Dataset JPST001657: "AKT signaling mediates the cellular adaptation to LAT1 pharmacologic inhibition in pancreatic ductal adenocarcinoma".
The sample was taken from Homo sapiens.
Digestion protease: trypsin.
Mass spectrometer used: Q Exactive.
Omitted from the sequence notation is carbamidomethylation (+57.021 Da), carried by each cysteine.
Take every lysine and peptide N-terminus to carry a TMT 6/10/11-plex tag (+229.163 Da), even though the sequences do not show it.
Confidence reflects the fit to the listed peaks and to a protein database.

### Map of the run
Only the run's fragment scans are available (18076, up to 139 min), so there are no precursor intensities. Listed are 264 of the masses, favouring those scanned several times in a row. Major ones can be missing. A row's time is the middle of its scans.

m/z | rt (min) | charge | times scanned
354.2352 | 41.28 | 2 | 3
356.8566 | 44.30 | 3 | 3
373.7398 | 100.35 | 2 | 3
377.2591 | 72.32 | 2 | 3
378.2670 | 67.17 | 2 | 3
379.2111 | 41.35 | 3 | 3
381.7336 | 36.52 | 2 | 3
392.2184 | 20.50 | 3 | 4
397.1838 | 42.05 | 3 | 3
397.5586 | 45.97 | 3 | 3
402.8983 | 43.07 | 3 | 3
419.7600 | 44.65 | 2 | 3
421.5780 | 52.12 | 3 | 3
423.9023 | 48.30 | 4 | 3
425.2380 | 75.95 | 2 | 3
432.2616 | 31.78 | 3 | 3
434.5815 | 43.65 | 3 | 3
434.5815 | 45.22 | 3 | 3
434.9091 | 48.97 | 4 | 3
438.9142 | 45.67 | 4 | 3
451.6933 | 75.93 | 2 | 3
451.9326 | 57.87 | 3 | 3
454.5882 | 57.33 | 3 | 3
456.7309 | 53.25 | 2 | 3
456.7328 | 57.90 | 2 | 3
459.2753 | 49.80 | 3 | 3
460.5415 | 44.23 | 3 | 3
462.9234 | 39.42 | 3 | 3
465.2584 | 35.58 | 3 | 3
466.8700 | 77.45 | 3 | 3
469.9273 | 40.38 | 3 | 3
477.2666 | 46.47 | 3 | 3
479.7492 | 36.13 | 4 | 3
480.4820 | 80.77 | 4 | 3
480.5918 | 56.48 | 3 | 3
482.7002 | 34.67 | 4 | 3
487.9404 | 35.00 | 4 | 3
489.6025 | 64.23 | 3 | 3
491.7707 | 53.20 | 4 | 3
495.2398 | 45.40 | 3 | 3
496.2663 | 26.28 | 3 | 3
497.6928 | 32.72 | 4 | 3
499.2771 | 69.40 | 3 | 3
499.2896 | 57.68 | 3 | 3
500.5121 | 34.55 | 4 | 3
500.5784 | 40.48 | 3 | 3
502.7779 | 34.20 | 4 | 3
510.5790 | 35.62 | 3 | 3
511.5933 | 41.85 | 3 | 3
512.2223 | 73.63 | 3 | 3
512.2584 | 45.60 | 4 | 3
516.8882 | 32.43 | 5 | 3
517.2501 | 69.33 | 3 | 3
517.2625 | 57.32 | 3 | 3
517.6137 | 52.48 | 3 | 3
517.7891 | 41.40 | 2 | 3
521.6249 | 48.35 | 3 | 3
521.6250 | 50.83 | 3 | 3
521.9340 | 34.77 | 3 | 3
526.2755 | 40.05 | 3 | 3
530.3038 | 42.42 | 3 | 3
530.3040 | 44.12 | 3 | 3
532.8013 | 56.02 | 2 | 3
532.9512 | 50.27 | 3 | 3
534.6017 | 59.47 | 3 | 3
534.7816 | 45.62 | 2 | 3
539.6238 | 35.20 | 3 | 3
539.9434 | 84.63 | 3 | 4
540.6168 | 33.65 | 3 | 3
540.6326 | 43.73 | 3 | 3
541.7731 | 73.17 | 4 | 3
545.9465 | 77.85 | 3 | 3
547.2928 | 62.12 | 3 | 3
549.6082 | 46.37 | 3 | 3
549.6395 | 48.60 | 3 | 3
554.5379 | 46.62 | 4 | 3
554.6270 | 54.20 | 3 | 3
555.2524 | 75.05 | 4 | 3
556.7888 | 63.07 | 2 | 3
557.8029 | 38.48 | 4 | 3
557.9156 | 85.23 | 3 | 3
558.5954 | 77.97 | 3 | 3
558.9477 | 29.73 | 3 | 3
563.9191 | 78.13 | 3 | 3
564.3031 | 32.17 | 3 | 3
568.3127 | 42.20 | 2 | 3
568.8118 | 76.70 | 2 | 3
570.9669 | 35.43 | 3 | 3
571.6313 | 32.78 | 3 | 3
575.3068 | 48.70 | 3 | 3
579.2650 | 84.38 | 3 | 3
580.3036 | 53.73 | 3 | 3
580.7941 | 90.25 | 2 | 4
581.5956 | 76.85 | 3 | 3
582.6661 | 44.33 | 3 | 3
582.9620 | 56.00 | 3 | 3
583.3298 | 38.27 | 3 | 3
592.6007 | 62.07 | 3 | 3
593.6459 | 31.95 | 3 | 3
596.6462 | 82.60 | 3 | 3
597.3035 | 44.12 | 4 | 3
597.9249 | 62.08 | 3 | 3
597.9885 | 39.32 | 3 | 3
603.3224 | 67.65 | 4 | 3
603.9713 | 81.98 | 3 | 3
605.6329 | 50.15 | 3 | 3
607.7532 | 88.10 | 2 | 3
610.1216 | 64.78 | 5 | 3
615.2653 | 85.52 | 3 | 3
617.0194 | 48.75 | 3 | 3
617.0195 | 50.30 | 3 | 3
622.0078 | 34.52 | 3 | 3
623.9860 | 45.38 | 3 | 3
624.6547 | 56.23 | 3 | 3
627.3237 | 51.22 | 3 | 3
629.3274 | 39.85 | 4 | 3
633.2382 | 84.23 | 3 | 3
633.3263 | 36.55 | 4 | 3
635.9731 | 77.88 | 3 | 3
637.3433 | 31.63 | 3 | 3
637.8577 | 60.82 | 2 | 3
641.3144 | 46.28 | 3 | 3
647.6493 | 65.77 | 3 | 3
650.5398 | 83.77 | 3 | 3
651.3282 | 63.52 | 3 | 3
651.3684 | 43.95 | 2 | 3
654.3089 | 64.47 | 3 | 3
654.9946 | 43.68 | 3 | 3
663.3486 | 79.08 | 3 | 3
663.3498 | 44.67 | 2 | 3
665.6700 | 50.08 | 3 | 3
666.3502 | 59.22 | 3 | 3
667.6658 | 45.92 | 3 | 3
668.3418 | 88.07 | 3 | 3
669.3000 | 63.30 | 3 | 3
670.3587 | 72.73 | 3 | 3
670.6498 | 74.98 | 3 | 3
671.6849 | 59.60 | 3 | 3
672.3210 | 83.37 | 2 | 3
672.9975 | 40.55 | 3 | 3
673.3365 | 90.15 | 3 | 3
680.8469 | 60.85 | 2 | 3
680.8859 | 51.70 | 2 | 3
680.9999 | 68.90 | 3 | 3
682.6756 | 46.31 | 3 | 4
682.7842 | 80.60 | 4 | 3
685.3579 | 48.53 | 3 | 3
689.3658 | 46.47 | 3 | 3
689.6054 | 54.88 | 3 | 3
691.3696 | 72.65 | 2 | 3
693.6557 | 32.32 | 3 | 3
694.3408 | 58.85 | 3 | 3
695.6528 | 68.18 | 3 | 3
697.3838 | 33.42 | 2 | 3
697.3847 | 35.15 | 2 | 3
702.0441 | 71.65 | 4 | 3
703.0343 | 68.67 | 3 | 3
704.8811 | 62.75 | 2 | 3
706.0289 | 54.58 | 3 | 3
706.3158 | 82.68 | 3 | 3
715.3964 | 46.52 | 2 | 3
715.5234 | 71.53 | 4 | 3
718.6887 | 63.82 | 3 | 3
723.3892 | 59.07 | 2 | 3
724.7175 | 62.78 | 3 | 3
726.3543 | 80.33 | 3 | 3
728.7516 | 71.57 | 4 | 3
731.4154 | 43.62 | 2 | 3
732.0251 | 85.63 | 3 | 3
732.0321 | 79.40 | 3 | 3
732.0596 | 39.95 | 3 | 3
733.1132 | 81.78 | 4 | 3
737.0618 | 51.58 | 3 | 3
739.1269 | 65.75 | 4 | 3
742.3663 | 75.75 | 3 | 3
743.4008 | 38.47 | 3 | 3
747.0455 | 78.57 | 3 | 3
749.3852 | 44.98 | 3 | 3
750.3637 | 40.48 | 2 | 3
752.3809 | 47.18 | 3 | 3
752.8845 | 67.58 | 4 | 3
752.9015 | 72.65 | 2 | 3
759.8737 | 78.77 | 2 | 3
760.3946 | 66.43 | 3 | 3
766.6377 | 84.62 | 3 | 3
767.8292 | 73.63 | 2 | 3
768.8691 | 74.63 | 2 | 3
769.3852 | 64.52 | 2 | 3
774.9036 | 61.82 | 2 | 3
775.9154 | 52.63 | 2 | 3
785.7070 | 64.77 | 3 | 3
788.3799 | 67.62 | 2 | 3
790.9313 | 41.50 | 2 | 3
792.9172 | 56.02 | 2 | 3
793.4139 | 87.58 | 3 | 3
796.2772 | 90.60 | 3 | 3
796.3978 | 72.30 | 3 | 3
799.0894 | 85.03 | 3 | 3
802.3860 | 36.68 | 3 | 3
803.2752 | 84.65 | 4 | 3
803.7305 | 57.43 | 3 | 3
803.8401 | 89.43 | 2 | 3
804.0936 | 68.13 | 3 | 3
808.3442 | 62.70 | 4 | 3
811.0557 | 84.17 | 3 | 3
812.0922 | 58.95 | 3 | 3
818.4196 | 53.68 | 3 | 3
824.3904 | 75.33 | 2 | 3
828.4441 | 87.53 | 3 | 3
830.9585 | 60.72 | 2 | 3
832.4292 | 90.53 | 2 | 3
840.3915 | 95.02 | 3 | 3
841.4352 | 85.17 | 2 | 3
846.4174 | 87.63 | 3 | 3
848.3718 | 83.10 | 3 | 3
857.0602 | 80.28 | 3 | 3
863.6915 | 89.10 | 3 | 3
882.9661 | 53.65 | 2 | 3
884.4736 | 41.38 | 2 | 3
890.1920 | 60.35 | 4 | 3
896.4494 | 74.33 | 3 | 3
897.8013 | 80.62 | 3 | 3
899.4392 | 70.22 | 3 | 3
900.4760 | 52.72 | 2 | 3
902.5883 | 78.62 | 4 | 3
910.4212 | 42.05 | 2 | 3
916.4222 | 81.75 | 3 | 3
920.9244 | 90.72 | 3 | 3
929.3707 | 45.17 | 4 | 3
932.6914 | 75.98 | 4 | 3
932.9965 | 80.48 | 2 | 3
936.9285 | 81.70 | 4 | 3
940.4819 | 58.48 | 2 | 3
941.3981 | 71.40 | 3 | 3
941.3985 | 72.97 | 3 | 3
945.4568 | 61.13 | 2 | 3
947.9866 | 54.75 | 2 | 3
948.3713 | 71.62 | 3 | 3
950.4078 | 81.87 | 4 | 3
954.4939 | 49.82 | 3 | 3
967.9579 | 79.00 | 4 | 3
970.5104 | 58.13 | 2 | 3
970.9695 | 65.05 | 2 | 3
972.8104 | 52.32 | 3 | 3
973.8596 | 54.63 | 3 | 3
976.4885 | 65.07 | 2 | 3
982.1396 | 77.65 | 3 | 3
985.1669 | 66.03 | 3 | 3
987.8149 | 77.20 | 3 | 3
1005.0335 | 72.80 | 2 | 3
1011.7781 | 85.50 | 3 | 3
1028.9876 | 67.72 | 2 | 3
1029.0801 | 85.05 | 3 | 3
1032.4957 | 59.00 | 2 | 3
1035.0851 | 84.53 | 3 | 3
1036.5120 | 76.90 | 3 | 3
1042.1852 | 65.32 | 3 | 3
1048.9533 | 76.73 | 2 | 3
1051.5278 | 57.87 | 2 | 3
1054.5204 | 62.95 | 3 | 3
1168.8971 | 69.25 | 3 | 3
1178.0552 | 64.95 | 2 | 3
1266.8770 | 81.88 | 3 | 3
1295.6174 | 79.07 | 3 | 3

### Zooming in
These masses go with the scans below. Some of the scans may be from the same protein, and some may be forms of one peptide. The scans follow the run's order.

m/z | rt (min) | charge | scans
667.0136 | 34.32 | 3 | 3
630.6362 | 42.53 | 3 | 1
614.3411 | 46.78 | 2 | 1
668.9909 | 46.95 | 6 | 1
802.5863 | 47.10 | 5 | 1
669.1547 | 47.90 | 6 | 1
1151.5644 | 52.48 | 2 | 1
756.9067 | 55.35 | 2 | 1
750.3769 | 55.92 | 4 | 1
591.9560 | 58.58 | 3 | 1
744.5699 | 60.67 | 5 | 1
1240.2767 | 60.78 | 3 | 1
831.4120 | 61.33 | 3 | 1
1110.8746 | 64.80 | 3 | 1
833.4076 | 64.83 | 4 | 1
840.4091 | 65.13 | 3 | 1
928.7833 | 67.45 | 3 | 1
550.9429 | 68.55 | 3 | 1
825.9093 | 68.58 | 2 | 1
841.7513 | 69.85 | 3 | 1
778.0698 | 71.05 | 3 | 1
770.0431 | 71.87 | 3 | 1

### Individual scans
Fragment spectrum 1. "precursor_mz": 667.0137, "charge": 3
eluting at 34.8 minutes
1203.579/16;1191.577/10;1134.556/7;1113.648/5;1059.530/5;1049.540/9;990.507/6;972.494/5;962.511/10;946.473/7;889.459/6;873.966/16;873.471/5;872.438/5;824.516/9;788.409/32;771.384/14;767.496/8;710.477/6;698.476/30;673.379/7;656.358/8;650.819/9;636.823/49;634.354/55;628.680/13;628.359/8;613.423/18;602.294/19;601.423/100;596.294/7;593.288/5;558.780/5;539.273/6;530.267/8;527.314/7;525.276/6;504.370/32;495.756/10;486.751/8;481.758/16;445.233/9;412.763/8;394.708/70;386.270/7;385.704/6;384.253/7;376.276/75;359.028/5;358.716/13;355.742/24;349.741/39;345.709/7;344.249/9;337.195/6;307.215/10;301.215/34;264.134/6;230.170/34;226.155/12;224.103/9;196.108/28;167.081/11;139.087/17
Sequence: no reliable match

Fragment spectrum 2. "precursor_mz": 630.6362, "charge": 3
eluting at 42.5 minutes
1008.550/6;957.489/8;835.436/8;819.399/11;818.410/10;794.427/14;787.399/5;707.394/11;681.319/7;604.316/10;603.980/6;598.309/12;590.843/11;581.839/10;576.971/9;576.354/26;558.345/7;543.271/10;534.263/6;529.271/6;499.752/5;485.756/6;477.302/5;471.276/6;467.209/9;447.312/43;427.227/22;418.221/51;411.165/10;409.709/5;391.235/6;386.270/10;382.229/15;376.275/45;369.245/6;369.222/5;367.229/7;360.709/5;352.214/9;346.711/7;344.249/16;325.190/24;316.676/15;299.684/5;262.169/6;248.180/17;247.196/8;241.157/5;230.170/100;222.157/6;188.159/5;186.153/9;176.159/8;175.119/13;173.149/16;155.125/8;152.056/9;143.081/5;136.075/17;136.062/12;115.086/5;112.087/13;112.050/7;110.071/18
Sequence: HRGS[+79.9663]ADYSMEAK (0.99)
Protein: Transducin-like enhancer protein 3 (TLE3, Q04726)
Explained peaks:
110.071 → H immonium
112.087 → R-NH3 immonium
136.075 → Y immonium
230.170 → tag ion
262.169 → b2²⁺
325.190 → b4-H3PO4²⁺
360.709 → b5-H3PO4²⁺
367.229 → b1
376.275 → y1
418.221 → b6-H3PO4²⁺
447.312 → y2
467.209 → b6²⁺
499.752 → b7-H3PO4²⁺
543.271 → b8-H3PO4²⁺
558.345 → y3-H2O
576.354 → y3
707.394 → y4
794.427 → y5
835.436 → b6-H3PO4
957.489 → y6

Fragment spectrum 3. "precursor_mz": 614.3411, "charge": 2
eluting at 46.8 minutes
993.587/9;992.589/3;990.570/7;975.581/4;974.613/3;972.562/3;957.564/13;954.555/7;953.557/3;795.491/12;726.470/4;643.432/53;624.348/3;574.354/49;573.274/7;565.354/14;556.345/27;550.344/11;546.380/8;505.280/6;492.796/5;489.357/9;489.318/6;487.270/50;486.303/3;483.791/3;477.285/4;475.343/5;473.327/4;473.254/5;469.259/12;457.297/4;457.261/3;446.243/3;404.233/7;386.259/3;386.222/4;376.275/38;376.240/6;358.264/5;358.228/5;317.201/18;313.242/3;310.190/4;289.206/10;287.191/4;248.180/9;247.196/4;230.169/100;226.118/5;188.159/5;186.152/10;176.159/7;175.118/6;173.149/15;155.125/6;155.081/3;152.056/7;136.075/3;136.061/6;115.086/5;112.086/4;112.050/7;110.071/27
Sequence: SST[+79.9663]PGLK (0.98)
Protein: Transducin-like enhancer protein 3 (TLE3, Q04726)
Explained peaks:
230.169 → tag ion
289.206 → a1
317.201 → b1
358.264 → y1-H2O
376.240 → a2
376.275 → y1
386.222 → b2-H2O
404.233 → b2
487.270 → b3-H3PO4
489.357 → y2
546.380 → y3
565.354 → precursor-H3PO4²⁺
643.432 → y4
726.470 → y5-H3PO4

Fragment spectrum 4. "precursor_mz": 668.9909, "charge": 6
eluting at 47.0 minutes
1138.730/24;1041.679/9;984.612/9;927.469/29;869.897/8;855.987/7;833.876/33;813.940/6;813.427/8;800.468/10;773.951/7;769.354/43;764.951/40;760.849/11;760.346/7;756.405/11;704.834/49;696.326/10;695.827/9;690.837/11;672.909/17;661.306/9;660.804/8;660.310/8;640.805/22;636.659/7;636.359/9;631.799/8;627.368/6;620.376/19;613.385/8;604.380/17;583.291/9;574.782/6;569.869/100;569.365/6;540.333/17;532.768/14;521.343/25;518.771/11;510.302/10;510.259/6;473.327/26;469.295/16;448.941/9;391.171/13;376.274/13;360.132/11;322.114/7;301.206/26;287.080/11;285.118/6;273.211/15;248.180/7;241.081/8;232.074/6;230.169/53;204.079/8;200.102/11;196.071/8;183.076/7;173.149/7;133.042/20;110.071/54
Sequence: APAASEGNHTDGAEEAAGSCAQAPSHS[+79.9663]PPNKPK (0.98)
Protein: Ubiquitin carboxyl-terminal hydrolase BAP1 (BAP1, Q92560)
Explained peaks:
110.071 → H immonium
133.042 → C(cam) immonium
200.102 → int. AQ
204.079 → int. CA-CO
230.169 → tag ion
232.074 → int. CA
273.211 → a1
301.206 → b1
360.132 → int. CAQ
376.274 → y1
469.295 → b3
473.327 → y2
521.343 → y5²⁺
532.768 → b9²⁺
540.333 → b4
569.869 → y6²⁺
574.782 → b10-NH3²⁺
583.291 → b10²⁺
604.380 → y7-H3PO4²⁺
627.368 → b5
631.799 → b11-H2O²⁺
640.805 → b11²⁺
660.310 → b12-H2O²⁺
660.804 → b12-NH3²⁺
661.306 → b12-NH3²⁺ 13C
672.909 → y8-H3PO4²⁺
695.827 → b13-H2O²⁺
696.326 → b13-NH3²⁺
704.834 → b13²⁺
756.405 → b6
760.346 → b14-H2O²⁺
760.849 → b14-NH3²⁺
764.951 → y10-H3PO4²⁺
769.354 → b14²⁺
800.468 → y11-H3PO4²⁺
813.427 → b7
813.940 → y10²⁺
833.876 → b15²⁺
927.469 → b8
1041.679 → y5
1138.730 → y6

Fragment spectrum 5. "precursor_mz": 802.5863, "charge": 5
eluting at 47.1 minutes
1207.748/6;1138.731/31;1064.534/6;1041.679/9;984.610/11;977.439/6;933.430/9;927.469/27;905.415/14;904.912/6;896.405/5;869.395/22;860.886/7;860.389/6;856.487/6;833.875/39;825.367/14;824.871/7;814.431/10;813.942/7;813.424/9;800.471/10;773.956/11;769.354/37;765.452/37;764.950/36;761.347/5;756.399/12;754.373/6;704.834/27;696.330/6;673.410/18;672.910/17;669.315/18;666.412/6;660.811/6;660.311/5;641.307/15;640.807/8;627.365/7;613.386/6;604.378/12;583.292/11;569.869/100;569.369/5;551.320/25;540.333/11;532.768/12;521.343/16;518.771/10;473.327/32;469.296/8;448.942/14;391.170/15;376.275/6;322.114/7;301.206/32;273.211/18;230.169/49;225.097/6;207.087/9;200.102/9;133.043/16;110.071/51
Same neutral mass as scan 4, at another charge and at about the same time. Shared peaks include that scan's b15²⁺, y1, y2, y5, y5²⁺, y6, y6²⁺ and y10²⁺.
Sequence: APAASEGNHTDGAEEAAGSCAQAPSHS[+79.9663]PPNKPK (0.98)
Protein: Ubiquitin carboxyl-terminal hydrolase BAP1 (BAP1, Q92560)
Explained peaks:
110.071 → H immonium
133.043 → C(cam) immonium
200.102 → int. AQ
207.087 → int. SH-H2O
225.097 → int. SH
230.169 → tag ion
273.211 → a1
301.206 → b1
376.275 → y1
469.296 → b3
473.327 → y2
521.343 → y5²⁺
532.768 → b9²⁺
540.333 → b4
569.869 → y6²⁺
583.292 → b10²⁺
604.378 → y7-H3PO4²⁺
627.365 → b5
640.807 → b11²⁺
660.311 → b12-H2O²⁺
660.811 → b12-H2O²⁺ 13C
666.412 → int. PPNK
669.315 → b12²⁺
672.910 → y8-H3PO4²⁺
673.410 → y8-H3PO4²⁺ 13C
704.834 → b13²⁺
764.950 → y10-H3PO4²⁺
765.452 → y10-H3PO4²⁺ 13C
769.354 → b14²⁺
800.471 → y11-H3PO4²⁺
813.424 → b7
813.942 → y10²⁺
824.871 → b15-H2O²⁺
825.367 → b15-NH3²⁺
833.875 → b15²⁺
860.389 → b16-H2O²⁺
860.886 → b16-NH3²⁺
869.395 → b16²⁺
896.405 → b17-NH3²⁺
904.912 → b17²⁺
927.469 → b8
933.430 → b18²⁺
1041.679 → y5
1064.534 → b9
1138.731 → y6
1207.748 → y7-H3PO4

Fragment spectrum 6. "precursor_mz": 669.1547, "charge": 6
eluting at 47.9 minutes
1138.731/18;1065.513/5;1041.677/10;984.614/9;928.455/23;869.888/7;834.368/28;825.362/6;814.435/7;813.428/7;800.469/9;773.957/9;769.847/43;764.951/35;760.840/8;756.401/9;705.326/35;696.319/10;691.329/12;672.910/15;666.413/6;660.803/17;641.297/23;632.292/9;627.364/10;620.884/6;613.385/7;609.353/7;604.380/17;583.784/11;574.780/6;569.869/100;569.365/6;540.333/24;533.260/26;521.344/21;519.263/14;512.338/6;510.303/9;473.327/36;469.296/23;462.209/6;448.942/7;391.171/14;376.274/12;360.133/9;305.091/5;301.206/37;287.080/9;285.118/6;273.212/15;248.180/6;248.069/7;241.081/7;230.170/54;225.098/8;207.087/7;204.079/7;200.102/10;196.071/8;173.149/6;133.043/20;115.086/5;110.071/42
Relative to scan 4, the neutral mass is about 0.98 Da heavier. The peaks in common include scan 4's b6, b7, y1, y2, y5, y5²⁺, y6 and y6²⁺. Shifted by that mass, divided by the ion's charge: scan 4's b8 to 928.455, b9²⁺ to 533.260.
Sequence: APAASEGN[+0.9840]HT[+79.9663]DGAEEAAGSCAQAPSHSPPNKPK (0.90)
Protein: Ubiquitin carboxyl-terminal hydrolase BAP1 (BAP1, Q92560)
Explained peaks:
110.071 → H immonium
133.043 → C(cam) immonium
200.102 → int. AQ
207.087 → int. SH-H2O
225.098 → int. SH
230.170 → tag ion
248.069 → int. SC
273.212 → a1
287.080 → int. GSC-H2O
301.206 → b1
305.091 → int. GSC
360.133 → int. CAQ
376.274 → y1
469.296 → b3
473.327 → y2
512.338 → a4
521.344 → y5²⁺
533.260 → b9²⁺
540.333 → b4
569.869 → y6²⁺
574.780 → b10-H3PO4²⁺
604.380 → y7-H2O²⁺
609.353 → b5-H2O
613.385 → y7²⁺
627.364 → b5
632.292 → b11-H3PO4²⁺
660.803 → b12-H3PO4²⁺
666.413 → int. PPNK
672.910 → y8-H2O²⁺
696.319 → b13-H3PO4²⁺
756.401 → b6
760.840 → b14-H3PO4²⁺
764.951 → y10-H2O²⁺
773.957 → y10²⁺
800.469 → y11-H2O²⁺
813.428 → b7
814.435 → b7 13C
825.362 → b15-H3PO4²⁺
928.455 → b8
1041.677 → y5
1065.513 → b9
1138.731 → y6

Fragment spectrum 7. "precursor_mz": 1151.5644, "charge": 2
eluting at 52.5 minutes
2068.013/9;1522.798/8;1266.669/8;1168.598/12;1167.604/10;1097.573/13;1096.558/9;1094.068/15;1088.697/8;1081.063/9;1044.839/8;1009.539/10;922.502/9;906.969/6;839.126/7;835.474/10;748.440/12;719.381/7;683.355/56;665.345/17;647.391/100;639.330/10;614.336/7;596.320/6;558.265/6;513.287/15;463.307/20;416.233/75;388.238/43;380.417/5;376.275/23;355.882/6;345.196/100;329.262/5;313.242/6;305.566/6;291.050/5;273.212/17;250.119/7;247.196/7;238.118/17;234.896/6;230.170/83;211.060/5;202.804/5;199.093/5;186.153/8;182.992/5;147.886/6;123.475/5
Sequence: DAPTS[+79.9663]PASVASSSSTPSSK (0.90) or DAPTSPAS[+79.9663]VASSSSTPSSK (0.05)
The site of the modification is ambiguous.
Protein: Transducin-like enhancer protein 3 (TLE3, Q04726)
Explained peaks for the leading candidate:
230.170 → tag ion
345.196 → b1
376.275 → y1
388.238 → a2
416.233 → b2
463.307 → y2
513.287 → b3
596.320 → b4-H2O
614.336 → b4
647.391 → y4
683.355 → b5-H3PO4
748.440 → y5
835.474 → y6
922.502 → y7
1009.539 → y8
1096.558 → y9
1167.604 → y10
1168.598 → y10 13C
1266.669 → y11

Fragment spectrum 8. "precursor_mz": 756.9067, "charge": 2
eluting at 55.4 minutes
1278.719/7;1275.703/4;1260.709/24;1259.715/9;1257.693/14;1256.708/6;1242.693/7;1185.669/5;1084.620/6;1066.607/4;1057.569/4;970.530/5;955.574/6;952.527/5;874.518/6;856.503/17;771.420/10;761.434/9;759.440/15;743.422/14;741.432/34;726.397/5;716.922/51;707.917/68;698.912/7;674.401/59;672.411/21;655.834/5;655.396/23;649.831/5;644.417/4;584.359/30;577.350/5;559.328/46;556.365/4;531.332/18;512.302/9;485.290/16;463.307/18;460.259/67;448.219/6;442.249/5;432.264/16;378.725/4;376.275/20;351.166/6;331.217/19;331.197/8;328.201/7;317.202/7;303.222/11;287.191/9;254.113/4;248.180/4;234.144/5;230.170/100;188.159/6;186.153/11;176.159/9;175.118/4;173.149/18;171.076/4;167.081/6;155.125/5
Sequence: TEVLS[+79.9663]PNSK (0.99)
Protein: Histone-lysine N-methyltransferase 2C (KMT2C, Q8NEZ4)
Explained peaks:
230.170 → tag ion
303.222 → a1
331.217 → b1
376.275 → y1
432.264 → a2
442.249 → b2-H2O
460.259 → b2
463.307 → y2
531.332 → a3
559.328 → b3
577.350 → y3
644.417 → a4
672.411 → b4
674.401 → y4
707.917 → precursor-H3PO4²⁺
741.432 → b5-H3PO4
743.422 → y5-H3PO4
856.503 → y6-H3PO4
952.527 → b7-H3PO4
955.574 → y7-H3PO4
1084.620 → y8-H3PO4

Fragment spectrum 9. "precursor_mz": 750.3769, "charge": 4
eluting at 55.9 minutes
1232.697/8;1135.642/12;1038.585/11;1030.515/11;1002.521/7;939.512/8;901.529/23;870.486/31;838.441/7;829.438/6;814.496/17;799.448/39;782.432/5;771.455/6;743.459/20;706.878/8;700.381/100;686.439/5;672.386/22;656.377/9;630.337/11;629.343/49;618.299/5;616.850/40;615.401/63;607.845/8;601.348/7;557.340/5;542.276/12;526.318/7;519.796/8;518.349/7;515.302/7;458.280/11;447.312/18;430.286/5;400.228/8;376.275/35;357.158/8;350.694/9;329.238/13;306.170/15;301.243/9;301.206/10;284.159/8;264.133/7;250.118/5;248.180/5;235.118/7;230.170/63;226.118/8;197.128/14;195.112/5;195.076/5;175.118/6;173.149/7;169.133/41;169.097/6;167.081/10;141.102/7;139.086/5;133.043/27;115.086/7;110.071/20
Sequence: VEGNAVACPVSSAQS[+79.9663]PPHSAGAPAAK (0.55) or VEGNAVACPVS[+79.9663]SAQSPPHSAGAPAAK (0.20) or VEGNAVACPVSS[+79.9663]AQSPPHSAGAPAAK (0.20)
The site of the modification is ambiguous.
Protein: Histone-lysine N-methyltransferase 2C (KMT2C, Q8NEZ4)
Explained peaks for the leading candidate:
110.071 → H immonium
133.043 → C(cam) immonium
141.102 → int. AP-CO
169.097 → int. AP
169.133 → int. PV-CO
195.112 → int. PP
197.128 → int. PV
226.118 → int. GAP
230.170 → tag ion
235.118 → int. PH
284.159 → int. PVS
301.243 → a1
329.238 → b1
357.158 → int. CPV
376.275 → y1
430.286 → a2
447.312 → y2
458.280 → b2
515.302 → b3
518.349 → y3
519.796 → y9²⁺
601.348 → a4
607.845 → y11-H2O²⁺
615.401 → y4
616.850 → y11²⁺
629.343 → b4
672.386 → a5
686.439 → y5
700.381 → b5
743.459 → y6
771.455 → a6
799.448 → b6
814.496 → y7
870.486 → b7
901.529 → y8
1002.521 → a8
1030.515 → b8
1038.585 → y9
1135.642 → y10
1232.697 → y11

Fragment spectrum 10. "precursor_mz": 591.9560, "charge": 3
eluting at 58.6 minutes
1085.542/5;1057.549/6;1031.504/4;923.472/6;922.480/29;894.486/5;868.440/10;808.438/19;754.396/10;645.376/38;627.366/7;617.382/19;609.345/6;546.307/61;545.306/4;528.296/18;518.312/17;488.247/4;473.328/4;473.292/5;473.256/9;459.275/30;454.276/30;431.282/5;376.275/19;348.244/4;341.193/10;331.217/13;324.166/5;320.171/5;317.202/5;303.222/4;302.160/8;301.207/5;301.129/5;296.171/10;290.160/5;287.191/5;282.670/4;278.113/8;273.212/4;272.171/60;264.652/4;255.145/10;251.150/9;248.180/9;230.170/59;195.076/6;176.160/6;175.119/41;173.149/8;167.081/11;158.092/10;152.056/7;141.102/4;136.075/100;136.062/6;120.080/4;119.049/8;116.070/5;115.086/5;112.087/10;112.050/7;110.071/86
Sequence: TQSVYNYHLS[+79.9663]PR (0.99)
Protein: ETS domain-containing transcription factor ERF (ERF, P50548)
Explained peaks:
110.071 → H immonium
112.087 → R-NH3 immonium
136.075 → Y immonium
158.092 → y1-NH3
175.119 → y1
230.170 → tag ion
251.150 → int. HL
255.145 → y2-NH3
272.171 → y2
278.113 → int. YN
296.171 → y5-H3PO4²⁺
301.129 → int. YH
303.222 → a1
331.217 → b1
341.193 → y3-H3PO4
431.282 → a2
454.276 → y4-H3PO4
459.275 → b2
518.312 → a3
528.296 → b3-H2O
546.307 → b3
617.382 → a4
627.366 → b4-H2O
645.376 → b4
754.396 → y6-H3PO4
808.438 → b5
868.440 → y7-H3PO4
894.486 → a6
922.480 → b6
1031.504 → y8-H3PO4
1057.549 → a7
1085.542 → b7

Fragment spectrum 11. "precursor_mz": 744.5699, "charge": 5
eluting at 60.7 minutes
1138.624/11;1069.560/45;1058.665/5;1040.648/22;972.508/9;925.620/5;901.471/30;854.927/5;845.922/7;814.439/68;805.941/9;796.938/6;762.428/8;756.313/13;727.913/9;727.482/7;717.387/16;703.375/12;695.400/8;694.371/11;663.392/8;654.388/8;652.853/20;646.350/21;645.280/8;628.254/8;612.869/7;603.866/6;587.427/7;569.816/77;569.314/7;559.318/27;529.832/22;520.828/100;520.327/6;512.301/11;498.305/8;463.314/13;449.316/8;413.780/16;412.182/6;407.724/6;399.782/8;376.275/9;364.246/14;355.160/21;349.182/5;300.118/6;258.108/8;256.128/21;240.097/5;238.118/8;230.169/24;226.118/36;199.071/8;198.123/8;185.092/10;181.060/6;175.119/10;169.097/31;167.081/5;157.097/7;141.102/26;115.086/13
Sequence: KAS[+79.9663]VVDPSTESSPAPQEGSEQPASPASPLSSR (0.99)
Protein: TBC1 domain family member 9B (TBC1D9B, Q66K14)
Explained peaks:
141.102 → int. PA-CO
157.097 → int. PS-CO
167.081 → int. PS-H2O
169.097 → int. PA
175.119 → y1
185.092 → int. PS
198.123 → int. PQ-CO
226.118 → int. PQ
230.169 → tag ion
238.118 → int. SPA-H2O
240.097 → int. QE-H2O
256.128 → int. SPA
258.108 → int. QE
300.118 → int. DPS
349.182 → y3
355.160 → int. PQE
364.246 → b3-H3PO4²⁺
407.724 → y8²⁺
412.182 → int. PQEG
413.780 → b4-H3PO4²⁺
463.314 → b5-H3PO4²⁺
512.301 → b5²⁺
520.828 → b6-H3PO4²⁺
559.318 → y5
569.816 → b6²⁺
587.427 → b1
612.869 → b8-H3PO4²⁺
628.254 → int. PQEGSE
646.350 → y6
652.853 → b8-H2O²⁺
663.392 → b9-H3PO4²⁺
703.375 → b9-H2O²⁺
717.387 → y7
727.482 → b3-H3PO4
727.913 → b10-H3PO4²⁺
814.439 → y8
854.927 → b12-H2O²⁺
901.471 → y9
925.620 → b5-H3PO4
972.508 → y10
1040.648 → b6-H3PO4
1069.560 → y11
1138.624 → b6

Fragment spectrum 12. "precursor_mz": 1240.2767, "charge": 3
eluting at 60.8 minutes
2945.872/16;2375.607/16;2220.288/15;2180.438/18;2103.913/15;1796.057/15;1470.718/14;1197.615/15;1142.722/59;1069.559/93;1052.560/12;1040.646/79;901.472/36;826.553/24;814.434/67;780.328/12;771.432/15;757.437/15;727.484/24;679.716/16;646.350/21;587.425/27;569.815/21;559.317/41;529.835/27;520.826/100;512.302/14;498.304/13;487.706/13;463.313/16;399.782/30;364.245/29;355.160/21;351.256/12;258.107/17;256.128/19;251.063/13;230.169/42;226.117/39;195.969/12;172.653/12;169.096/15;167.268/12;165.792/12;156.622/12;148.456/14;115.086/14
Same neutral mass as scan 11, at another charge and at about the same time. Shared peaks include scan 11's b1, b5²⁺, b6²⁺, y5, y6, y8, y9 and y11.
Sequence: KAS[+79.9663]VVDPSTESSPAPQEGSEQPASPASPLSSR (0.90)
Protein: TBC1 domain family member 9B (TBC1D9B, Q66K14)
Explained peaks:
169.096 → int. PA
226.117 → int. PQ
230.169 → tag ion
256.128 → int. SPA
258.107 → int. QE
355.160 → int. PQE
364.245 → b3-H3PO4²⁺
463.313 → b5-H3PO4²⁺
512.302 → b5²⁺
520.826 → b6-H3PO4²⁺
559.317 → y5
569.815 → b6²⁺
587.425 → b1
646.350 → y6
727.484 → b3-H3PO4
771.432 → b11-H3PO4²⁺
814.434 → y8
826.553 → b4-H3PO4
901.472 → y9
1040.646 → b6-H3PO4
1069.559 → y11
1197.615 → y12
1470.718 → y15

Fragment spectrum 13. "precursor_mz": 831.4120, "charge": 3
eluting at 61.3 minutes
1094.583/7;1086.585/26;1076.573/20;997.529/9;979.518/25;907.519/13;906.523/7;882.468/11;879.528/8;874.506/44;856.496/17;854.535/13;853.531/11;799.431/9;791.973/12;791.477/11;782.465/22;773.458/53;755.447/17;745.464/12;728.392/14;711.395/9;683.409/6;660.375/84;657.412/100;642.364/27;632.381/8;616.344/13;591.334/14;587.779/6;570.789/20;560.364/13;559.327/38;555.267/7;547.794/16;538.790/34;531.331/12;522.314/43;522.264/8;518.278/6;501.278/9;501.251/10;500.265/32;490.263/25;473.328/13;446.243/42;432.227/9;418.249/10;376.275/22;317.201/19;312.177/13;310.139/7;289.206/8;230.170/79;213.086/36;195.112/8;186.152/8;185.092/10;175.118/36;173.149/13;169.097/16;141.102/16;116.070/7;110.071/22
Sequence: SELTLTPDPAPPM[+15.9949]AHS[+79.9663]PLHR (0.99)
Protein: Sphingosine kinase 2 (SPHK2, Q9NRA0)
Explained peaks:
110.071 → H immonium
141.102 → int. PA-CO
169.097 → int. PA
175.118 → y1
185.092 → int. PD-CO
195.112 → int. PP
213.086 → int. PD
230.170 → tag ion
289.206 → a1
310.139 → int. PDP
312.177 → y2
317.201 → b1
418.249 → a2
446.243 → b2
522.264 → y9-H3PO4²⁺
522.314 → y4
531.331 → a3
559.327 → b3
570.789 → y10-H3PO4²⁺
591.334 → y5-H3PO4
632.381 → a4
642.364 → b4-H2O
660.375 → b4
728.392 → y6-H3PO4
745.464 → a5
755.447 → b5-H2O
773.458 → b5
799.431 → y7-H3PO4
856.496 → b6-H2O
874.506 → b6
1086.585 → b8

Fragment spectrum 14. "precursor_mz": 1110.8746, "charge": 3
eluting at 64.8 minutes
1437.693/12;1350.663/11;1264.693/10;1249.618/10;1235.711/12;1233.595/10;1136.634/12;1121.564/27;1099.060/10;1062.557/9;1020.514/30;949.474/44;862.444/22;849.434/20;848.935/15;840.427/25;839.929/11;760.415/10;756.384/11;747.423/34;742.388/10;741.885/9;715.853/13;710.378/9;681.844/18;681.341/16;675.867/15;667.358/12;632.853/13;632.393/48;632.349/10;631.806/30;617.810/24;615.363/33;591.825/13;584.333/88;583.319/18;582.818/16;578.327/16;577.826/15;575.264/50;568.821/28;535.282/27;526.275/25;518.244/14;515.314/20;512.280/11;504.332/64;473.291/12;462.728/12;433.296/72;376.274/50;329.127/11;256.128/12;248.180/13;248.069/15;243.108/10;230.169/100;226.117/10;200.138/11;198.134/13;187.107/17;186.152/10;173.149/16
Sequence: ERS[+79.9663]PQQNIVSCVSVSTQTASDDQAGK (0.99)
Protein: Histone-lysine N-methyltransferase 2C (KMT2C, Q8NEZ4)
Explained peaks:
187.107 → int. VS
226.117 → int. PQ
230.169 → tag ion
243.108 → int. QN
248.069 → int. SC
376.274 → y1
433.296 → y2
504.332 → y3
515.314 → b2
518.244 → b6²⁺
526.275 → b7-H3PO4²⁺
575.264 → b7²⁺
582.818 → b8-H3PO4²⁺
583.319 → b8-H3PO4²⁺ 13C
584.333 → b3-H3PO4
615.363 → y4-NH3
631.806 → b8²⁺
632.349 → b9-H3PO4²⁺
632.393 → y4
632.853 → b9-H3PO4²⁺ 13C
675.867 → b10-H3PO4²⁺
681.341 → b9²⁺
681.844 → b9²⁺ 13C
715.853 → b10-H2O²⁺
747.423 → y5
848.935 → b13-H3PO4²⁺
849.434 → b13-H3PO4²⁺ 13C
862.444 → y6
949.474 → y7
1020.514 → y8
1121.564 → y9
1249.618 → y10
1350.663 → y11
1437.693 → y12

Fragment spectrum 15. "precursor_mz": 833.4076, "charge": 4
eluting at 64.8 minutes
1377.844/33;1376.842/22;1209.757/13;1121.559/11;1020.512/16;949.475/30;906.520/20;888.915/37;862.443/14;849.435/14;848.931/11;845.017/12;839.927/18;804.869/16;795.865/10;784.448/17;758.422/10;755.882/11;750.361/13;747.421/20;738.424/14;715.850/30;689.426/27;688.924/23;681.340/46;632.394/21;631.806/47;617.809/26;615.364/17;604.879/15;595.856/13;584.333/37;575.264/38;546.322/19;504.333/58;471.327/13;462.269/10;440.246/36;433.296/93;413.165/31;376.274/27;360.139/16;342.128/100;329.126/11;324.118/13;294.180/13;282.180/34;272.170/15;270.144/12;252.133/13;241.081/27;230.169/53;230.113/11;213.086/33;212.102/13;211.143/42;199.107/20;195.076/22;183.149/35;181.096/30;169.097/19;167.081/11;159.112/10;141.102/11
The same neutral mass as scan 14, in a different charge state and at about the same time. The peaks in common include scan 14's y2, y3, y4, y5, y6, y7, y8 and y9.
Sequence: ERS[+79.9663]PQQNIVSCVSVSTQTASDDQAGK (0.99)
Protein: Histone-lysine N-methyltransferase 2C (KMT2C, Q8NEZ4)
Explained peaks:
230.169 → tag ion
376.274 → y1
433.296 → y2
504.333 → y3
575.264 → b7²⁺
584.333 → b3-H3PO4
615.364 → y4-NH3
631.806 → b8²⁺
632.394 → y4
681.340 → b9²⁺
715.850 → b10-H2O²⁺
747.421 → y5
755.882 → b11-H3PO4²⁺
795.865 → b11-H2O²⁺
804.869 → b11²⁺
848.931 → b13-H3PO4²⁺
849.435 → b13-H3PO4²⁺ 13C
862.443 → y6
888.915 → b13-H2O²⁺
949.475 → y7
1020.512 → y8
1121.559 → y9

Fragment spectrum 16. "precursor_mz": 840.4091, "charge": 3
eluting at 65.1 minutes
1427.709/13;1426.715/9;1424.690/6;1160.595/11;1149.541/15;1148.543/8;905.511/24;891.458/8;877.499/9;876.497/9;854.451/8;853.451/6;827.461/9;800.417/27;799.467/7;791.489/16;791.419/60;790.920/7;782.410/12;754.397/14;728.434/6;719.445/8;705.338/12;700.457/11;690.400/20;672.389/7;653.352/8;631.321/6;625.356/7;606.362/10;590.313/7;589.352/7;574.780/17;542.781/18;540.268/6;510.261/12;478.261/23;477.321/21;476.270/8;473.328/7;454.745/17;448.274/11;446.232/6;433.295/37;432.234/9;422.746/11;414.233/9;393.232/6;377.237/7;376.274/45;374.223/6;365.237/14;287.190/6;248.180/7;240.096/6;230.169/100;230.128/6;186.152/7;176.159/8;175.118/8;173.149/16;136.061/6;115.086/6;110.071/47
Sequence: YM[+15.9949]LTHQELAS[+79.9663]DGEIETK (0.99)
Protein: Kinesin-like protein KIF23 (KIF23, Q02241)
Explained peaks:
110.071 → H immonium
230.169 → tag ion
365.237 → a1
376.274 → y1
393.232 → b1
446.232 → b5²⁺
476.270 → b2-CH4SO
477.321 → y2
510.261 → b6²⁺
540.268 → b2
574.780 → b7²⁺
589.352 → b3-CH4SO
606.362 → y3
625.356 → a3
631.321 → b8²⁺
653.352 → b3
690.400 → b4-CH4SO
719.445 → y4
754.397 → b4
827.461 → b5-CH4SO
891.458 → b5
905.511 → y6
1148.543 → b7
1160.595 → y9-H3PO4

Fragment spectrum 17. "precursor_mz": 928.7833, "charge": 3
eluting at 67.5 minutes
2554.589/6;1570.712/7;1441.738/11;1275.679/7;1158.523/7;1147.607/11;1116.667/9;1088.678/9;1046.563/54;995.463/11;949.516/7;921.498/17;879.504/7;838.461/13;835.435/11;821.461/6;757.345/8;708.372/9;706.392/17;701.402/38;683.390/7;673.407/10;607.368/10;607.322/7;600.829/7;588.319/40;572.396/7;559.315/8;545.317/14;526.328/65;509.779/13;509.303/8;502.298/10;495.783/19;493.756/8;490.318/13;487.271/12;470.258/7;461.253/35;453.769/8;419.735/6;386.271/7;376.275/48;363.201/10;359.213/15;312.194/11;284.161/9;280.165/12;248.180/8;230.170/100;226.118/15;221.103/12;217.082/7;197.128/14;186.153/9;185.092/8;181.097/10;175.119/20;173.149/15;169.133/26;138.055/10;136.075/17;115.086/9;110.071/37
Sequence: EQTLHT[+79.9663]PVM[+15.9949]M[+15.9949]QTPQLTSTIMR (0.99)
Protein: Cohesin subunit SA-2 (STAG2, Q8N3U4)
Explained peaks:
110.071 → H immonium
175.119 → y1
230.170 → tag ion
359.213 → b1
419.735 → b5²⁺
461.253 → b6-H3PO4²⁺
487.271 → b2
509.779 → b7-H3PO4²⁺
559.315 → b8-H3PO4²⁺
588.319 → b3
607.322 → y5
673.407 → a4
683.390 → b4-H2O
701.402 → b4
708.372 → y6
821.461 → y7
838.461 → b5
921.498 → b6-H3PO4
949.516 → y8
1046.563 → y9
1147.607 → y10
1275.679 → y11

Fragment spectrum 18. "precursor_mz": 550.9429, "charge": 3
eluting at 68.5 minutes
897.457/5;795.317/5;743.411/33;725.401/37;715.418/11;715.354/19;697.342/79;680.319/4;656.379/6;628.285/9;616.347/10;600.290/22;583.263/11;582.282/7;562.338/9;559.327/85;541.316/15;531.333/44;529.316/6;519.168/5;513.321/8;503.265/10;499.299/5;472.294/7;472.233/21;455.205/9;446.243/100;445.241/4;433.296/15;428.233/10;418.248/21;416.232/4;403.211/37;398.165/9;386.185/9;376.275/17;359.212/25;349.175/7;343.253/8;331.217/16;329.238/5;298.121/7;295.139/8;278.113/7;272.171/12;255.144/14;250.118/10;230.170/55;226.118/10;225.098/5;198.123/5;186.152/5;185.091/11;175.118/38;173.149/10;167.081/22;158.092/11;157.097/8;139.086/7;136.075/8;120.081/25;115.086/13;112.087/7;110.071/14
Sequence: ESIPSLPQS[+79.9663]PMR (0.99)
Protein: Histone-lysine N-methyltransferase 2C (KMT2C, Q8NEZ4)
Explained peaks:
112.087 → R-NH3 immonium
157.097 → int. PS-CO
158.092 → y1-NH3
167.081 → int. PS-H2O
175.118 → y1
185.091 → int. PS
198.123 → int. PQ-CO
226.118 → int. PQ
230.170 → tag ion
331.217 → a1
349.175 → y6-H3PO4²⁺
359.212 → b1
386.185 → y3-NH3
398.165 → y6²⁺
403.211 → y3
418.248 → a2
428.233 → b2-H2O
446.243 → b2
472.233 → y4-H3PO4
531.333 → a3
541.316 → b3-H2O
559.327 → b3
600.290 → y5-H3PO4
656.379 → b4
697.342 → y6-H3PO4
715.418 → a5
725.401 → b5-H2O
743.411 → b5
795.317 → y6
897.457 → y8-H3PO4

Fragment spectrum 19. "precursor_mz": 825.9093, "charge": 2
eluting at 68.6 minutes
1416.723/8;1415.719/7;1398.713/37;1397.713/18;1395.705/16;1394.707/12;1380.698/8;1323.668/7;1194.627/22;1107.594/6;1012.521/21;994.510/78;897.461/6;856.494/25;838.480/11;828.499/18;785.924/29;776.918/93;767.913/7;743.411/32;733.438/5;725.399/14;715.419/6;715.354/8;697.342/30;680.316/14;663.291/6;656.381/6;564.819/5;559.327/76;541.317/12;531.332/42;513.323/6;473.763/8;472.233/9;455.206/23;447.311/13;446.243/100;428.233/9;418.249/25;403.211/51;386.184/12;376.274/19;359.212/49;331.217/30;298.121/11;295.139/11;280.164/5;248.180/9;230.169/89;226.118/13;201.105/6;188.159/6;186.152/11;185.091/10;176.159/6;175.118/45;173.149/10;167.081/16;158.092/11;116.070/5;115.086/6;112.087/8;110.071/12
Same neutral mass as scan 18, at another charge and at about the same time. Shared peaks include that scan's b1, b2, b3, b4, b5, y1 and y3.
Sequence: ESIPSLPQS[+79.9663]PMR (0.99)
Protein: Histone-lysine N-methyltransferase 2C (KMT2C, Q8NEZ4)
Explained peaks:
112.087 → R-NH3 immonium
158.092 → y1-NH3
167.081 → int. PS-H2O
175.118 → y1
185.091 → int. PS
226.118 → int. PQ
230.169 → tag ion
331.217 → a1
359.212 → b1
386.184 → y3-NH3
403.211 → y3
418.249 → a2
428.233 → b2-H2O
446.243 → b2
472.233 → y4-H3PO4
531.332 → a3
541.317 → b3-H2O
559.327 → b3
656.381 → b4
697.342 → y6-H3PO4
715.419 → a5
725.399 → b5-H2O
743.411 → b5
776.918 → precursor-H3PO4²⁺
828.499 → a6
838.480 → b6-H2O
856.494 → b6
897.461 → y8-H3PO4
994.510 → y9-H3PO4
1107.594 → y10-H3PO4
1194.627 → y11-H3PO4

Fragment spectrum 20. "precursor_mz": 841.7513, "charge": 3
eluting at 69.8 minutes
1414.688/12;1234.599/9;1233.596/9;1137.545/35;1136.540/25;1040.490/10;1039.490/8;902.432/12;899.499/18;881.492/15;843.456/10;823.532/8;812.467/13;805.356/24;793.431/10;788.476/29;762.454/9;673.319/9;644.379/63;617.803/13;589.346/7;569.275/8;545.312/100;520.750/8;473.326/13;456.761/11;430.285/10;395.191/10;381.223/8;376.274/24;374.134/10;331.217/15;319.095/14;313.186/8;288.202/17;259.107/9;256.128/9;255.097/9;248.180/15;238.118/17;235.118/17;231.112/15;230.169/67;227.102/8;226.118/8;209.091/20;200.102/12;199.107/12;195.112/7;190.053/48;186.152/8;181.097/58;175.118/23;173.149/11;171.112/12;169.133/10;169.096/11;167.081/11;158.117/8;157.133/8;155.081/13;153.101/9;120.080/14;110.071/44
Sequence: TVDVPASLPT[+79.9663]PPHNNQEELR (0.98)
Protein: Histone-lysine N-methyltransferase 2C (KMT2C, Q8NEZ4)
Explained peaks:
110.071 → H immonium
175.118 → y1
230.169 → tag ion
238.118 → int. PAS-H2O
256.128 → int. PAS
288.202 → y2
331.217 → b1
430.285 → b2
545.312 → b3
644.379 → b4
812.467 → b6
881.492 → b7-H2O
899.499 → b7
902.432 → y7
1039.490 → y8
1040.490 → y8 13C
1136.540 → y9
1137.545 → y9 13C
1233.596 → y10
1234.599 → y10 13C

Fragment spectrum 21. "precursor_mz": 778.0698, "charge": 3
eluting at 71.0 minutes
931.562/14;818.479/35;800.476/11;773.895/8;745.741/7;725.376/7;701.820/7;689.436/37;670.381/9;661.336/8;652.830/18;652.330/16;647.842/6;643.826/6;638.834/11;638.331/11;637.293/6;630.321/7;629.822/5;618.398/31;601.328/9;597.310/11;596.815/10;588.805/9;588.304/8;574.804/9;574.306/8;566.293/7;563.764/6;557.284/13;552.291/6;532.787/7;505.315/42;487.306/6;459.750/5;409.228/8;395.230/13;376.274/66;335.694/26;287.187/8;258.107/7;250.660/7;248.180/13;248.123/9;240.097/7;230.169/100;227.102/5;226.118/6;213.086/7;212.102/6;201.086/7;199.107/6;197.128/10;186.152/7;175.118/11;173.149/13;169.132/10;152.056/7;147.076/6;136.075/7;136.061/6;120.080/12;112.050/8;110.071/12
Sequence: NRTS[+79.9663]FTQEQIEALEK (0.75) or NRT[+79.9663]SFTQEQIEALEK (0.25)
The site of the modification is ambiguous.
Protein: Paired box protein Pax-6 (PAX6, P26367)
Explained peaks for the leading candidate:
120.080 → F immonium
201.086 → int. EA
230.169 → tag ion
240.097 → int. QE-H2O
250.660 → b2²⁺
258.107 → int. QE
335.694 → b4-H3PO4²⁺
376.274 → y1
409.228 → b5-H3PO4²⁺
459.750 → b6-H3PO4²⁺
487.306 → y2-H2O
505.315 → y2
563.764 → b7-H2O²⁺
588.304 → b8-H3PO4²⁺
588.805 → b8-H3PO4²⁺ 13C
618.398 → y3
637.293 → b8²⁺
652.330 → b9-H3PO4²⁺
652.830 → b9-H3PO4²⁺ 13C
670.381 → b4-H3PO4
689.436 → y4
800.476 → y5-H2O
818.479 → y5
931.562 → y6

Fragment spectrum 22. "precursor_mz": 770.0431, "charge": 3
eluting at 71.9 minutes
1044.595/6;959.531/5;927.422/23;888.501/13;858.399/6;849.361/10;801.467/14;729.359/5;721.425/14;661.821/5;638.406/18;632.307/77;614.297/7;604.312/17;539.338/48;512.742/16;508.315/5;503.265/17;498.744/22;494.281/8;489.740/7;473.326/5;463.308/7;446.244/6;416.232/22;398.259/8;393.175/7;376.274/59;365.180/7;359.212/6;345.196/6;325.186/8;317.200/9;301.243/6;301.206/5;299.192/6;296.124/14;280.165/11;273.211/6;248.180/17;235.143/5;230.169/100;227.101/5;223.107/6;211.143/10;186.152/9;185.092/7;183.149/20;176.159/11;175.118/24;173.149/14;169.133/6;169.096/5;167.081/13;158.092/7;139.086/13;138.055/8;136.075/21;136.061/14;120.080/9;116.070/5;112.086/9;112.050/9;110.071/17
Sequence: ADSEPES[+79.9663]PLNASYVYK (0.99)
Protein: Probable ATP-dependent RNA helicase DDX59 (DDX59, Q5T1V6)
Explained peaks:
136.075 → Y immonium
230.169 → tag ion
273.211 → a1
301.206 → b1
325.186 → int. PLN
376.274 → y1
416.232 → b2
503.265 → b3
539.338 → y2
604.312 → a4
614.297 → b4-H2O
632.307 → b4
638.406 → y3
729.359 → b5
801.467 → y4
858.399 → b6
888.501 → y5
927.422 → b7-H3PO4
959.531 → y6

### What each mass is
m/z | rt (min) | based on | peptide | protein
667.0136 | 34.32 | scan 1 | no label | -
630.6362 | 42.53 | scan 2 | HRGS[+79.9663]ADYSMEAK | TLE3
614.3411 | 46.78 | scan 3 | SST[+79.9663]PGLK | TLE3
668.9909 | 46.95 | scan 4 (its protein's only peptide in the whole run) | APAASEGNHTDGAEEAAGSCAQAPSHS[+79.9663]PPNKPK | BAP1 (rests on one peptide)
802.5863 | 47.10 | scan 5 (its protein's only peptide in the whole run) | APAASEGNHTDGAEEAAGSCAQAPSHS[+79.9663]PPNKPK | BAP1 (rests on one peptide)
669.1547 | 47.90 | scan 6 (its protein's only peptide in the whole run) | APAASEGN[+0.9840]HT[+79.9663]DGAEEAAGSCAQAPSHSPPNKPK | BAP1 (rests on one peptide)
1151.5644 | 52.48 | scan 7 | DAPTS[+79.9663]PASVASSSSTPSSK (site uncertain) | TLE3
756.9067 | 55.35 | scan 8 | TEVLS[+79.9663]PNSK | KMT2C
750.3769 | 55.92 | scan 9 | VEGNAVACPVSSAQS[+79.9663]PPHSAGAPAAK (site uncertain) | KMT2C
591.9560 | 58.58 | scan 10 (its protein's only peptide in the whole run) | TQSVYNYHLS[+79.9663]PR | ERF (rests on one peptide)
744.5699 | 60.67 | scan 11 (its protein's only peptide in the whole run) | KAS[+79.9663]VVDPSTESSPAPQEGSEQPASPASPLSSR | TBC1D9B (rests on one peptide)
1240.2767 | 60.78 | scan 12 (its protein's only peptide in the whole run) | KAS[+79.9663]VVDPSTESSPAPQEGSEQPASPASPLSSR | TBC1D9B (rests on one peptide)
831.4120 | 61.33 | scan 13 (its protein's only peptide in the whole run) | SELTLTPDPAPPM[+15.9949]AHS[+79.9663]PLHR | SPHK2 (rests on one peptide)
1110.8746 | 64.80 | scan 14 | ERS[+79.9663]PQQNIVSCVSVSTQTASDDQAGK | KMT2C
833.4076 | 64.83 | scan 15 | ERS[+79.9663]PQQNIVSCVSVSTQTASDDQAGK | KMT2C
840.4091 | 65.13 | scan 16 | YM[+15.9949]LTHQELAS[+79.9663]DGEIETK | KIF23
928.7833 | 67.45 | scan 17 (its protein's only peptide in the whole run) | EQTLHT[+79.9663]PVM[+15.9949]M[+15.9949]QTPQLTSTIMR | STAG2 (rests on one peptide)
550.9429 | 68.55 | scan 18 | ESIPSLPQS[+79.9663]PMR | KMT2C
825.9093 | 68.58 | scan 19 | ESIPSLPQS[+79.9663]PMR | KMT2C
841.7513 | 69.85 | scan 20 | TVDVPASLPT[+79.9663]PPHNNQEELR | KMT2C
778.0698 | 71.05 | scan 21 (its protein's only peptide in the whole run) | NRTS[+79.9663]FTQEQIEALEK (site uncertain) | PAX6 (rests on one peptide)
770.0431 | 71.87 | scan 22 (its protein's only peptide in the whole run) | ADSEPES[+79.9663]PLNASYVYK | DDX59 (rests on one peptide)

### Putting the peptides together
- Scans 2, 3 and 7: 3 peptides of Transducin-like enhancer protein 3 (TLE3, Q04726). These scans cover residues 214-225, 282-300 and 310-316 of its 772 residues.
- Scans 8, 9, 14, 15, 18, 19 and 20: 5 peptides of Histone-lysine N-methyltransferase 2C (KMT2C, Q8NEZ4). These scans cover residues 198-223, 2824-2832, 3744-3769, 3968-3987 and 4259-4270 of its 4911 residues.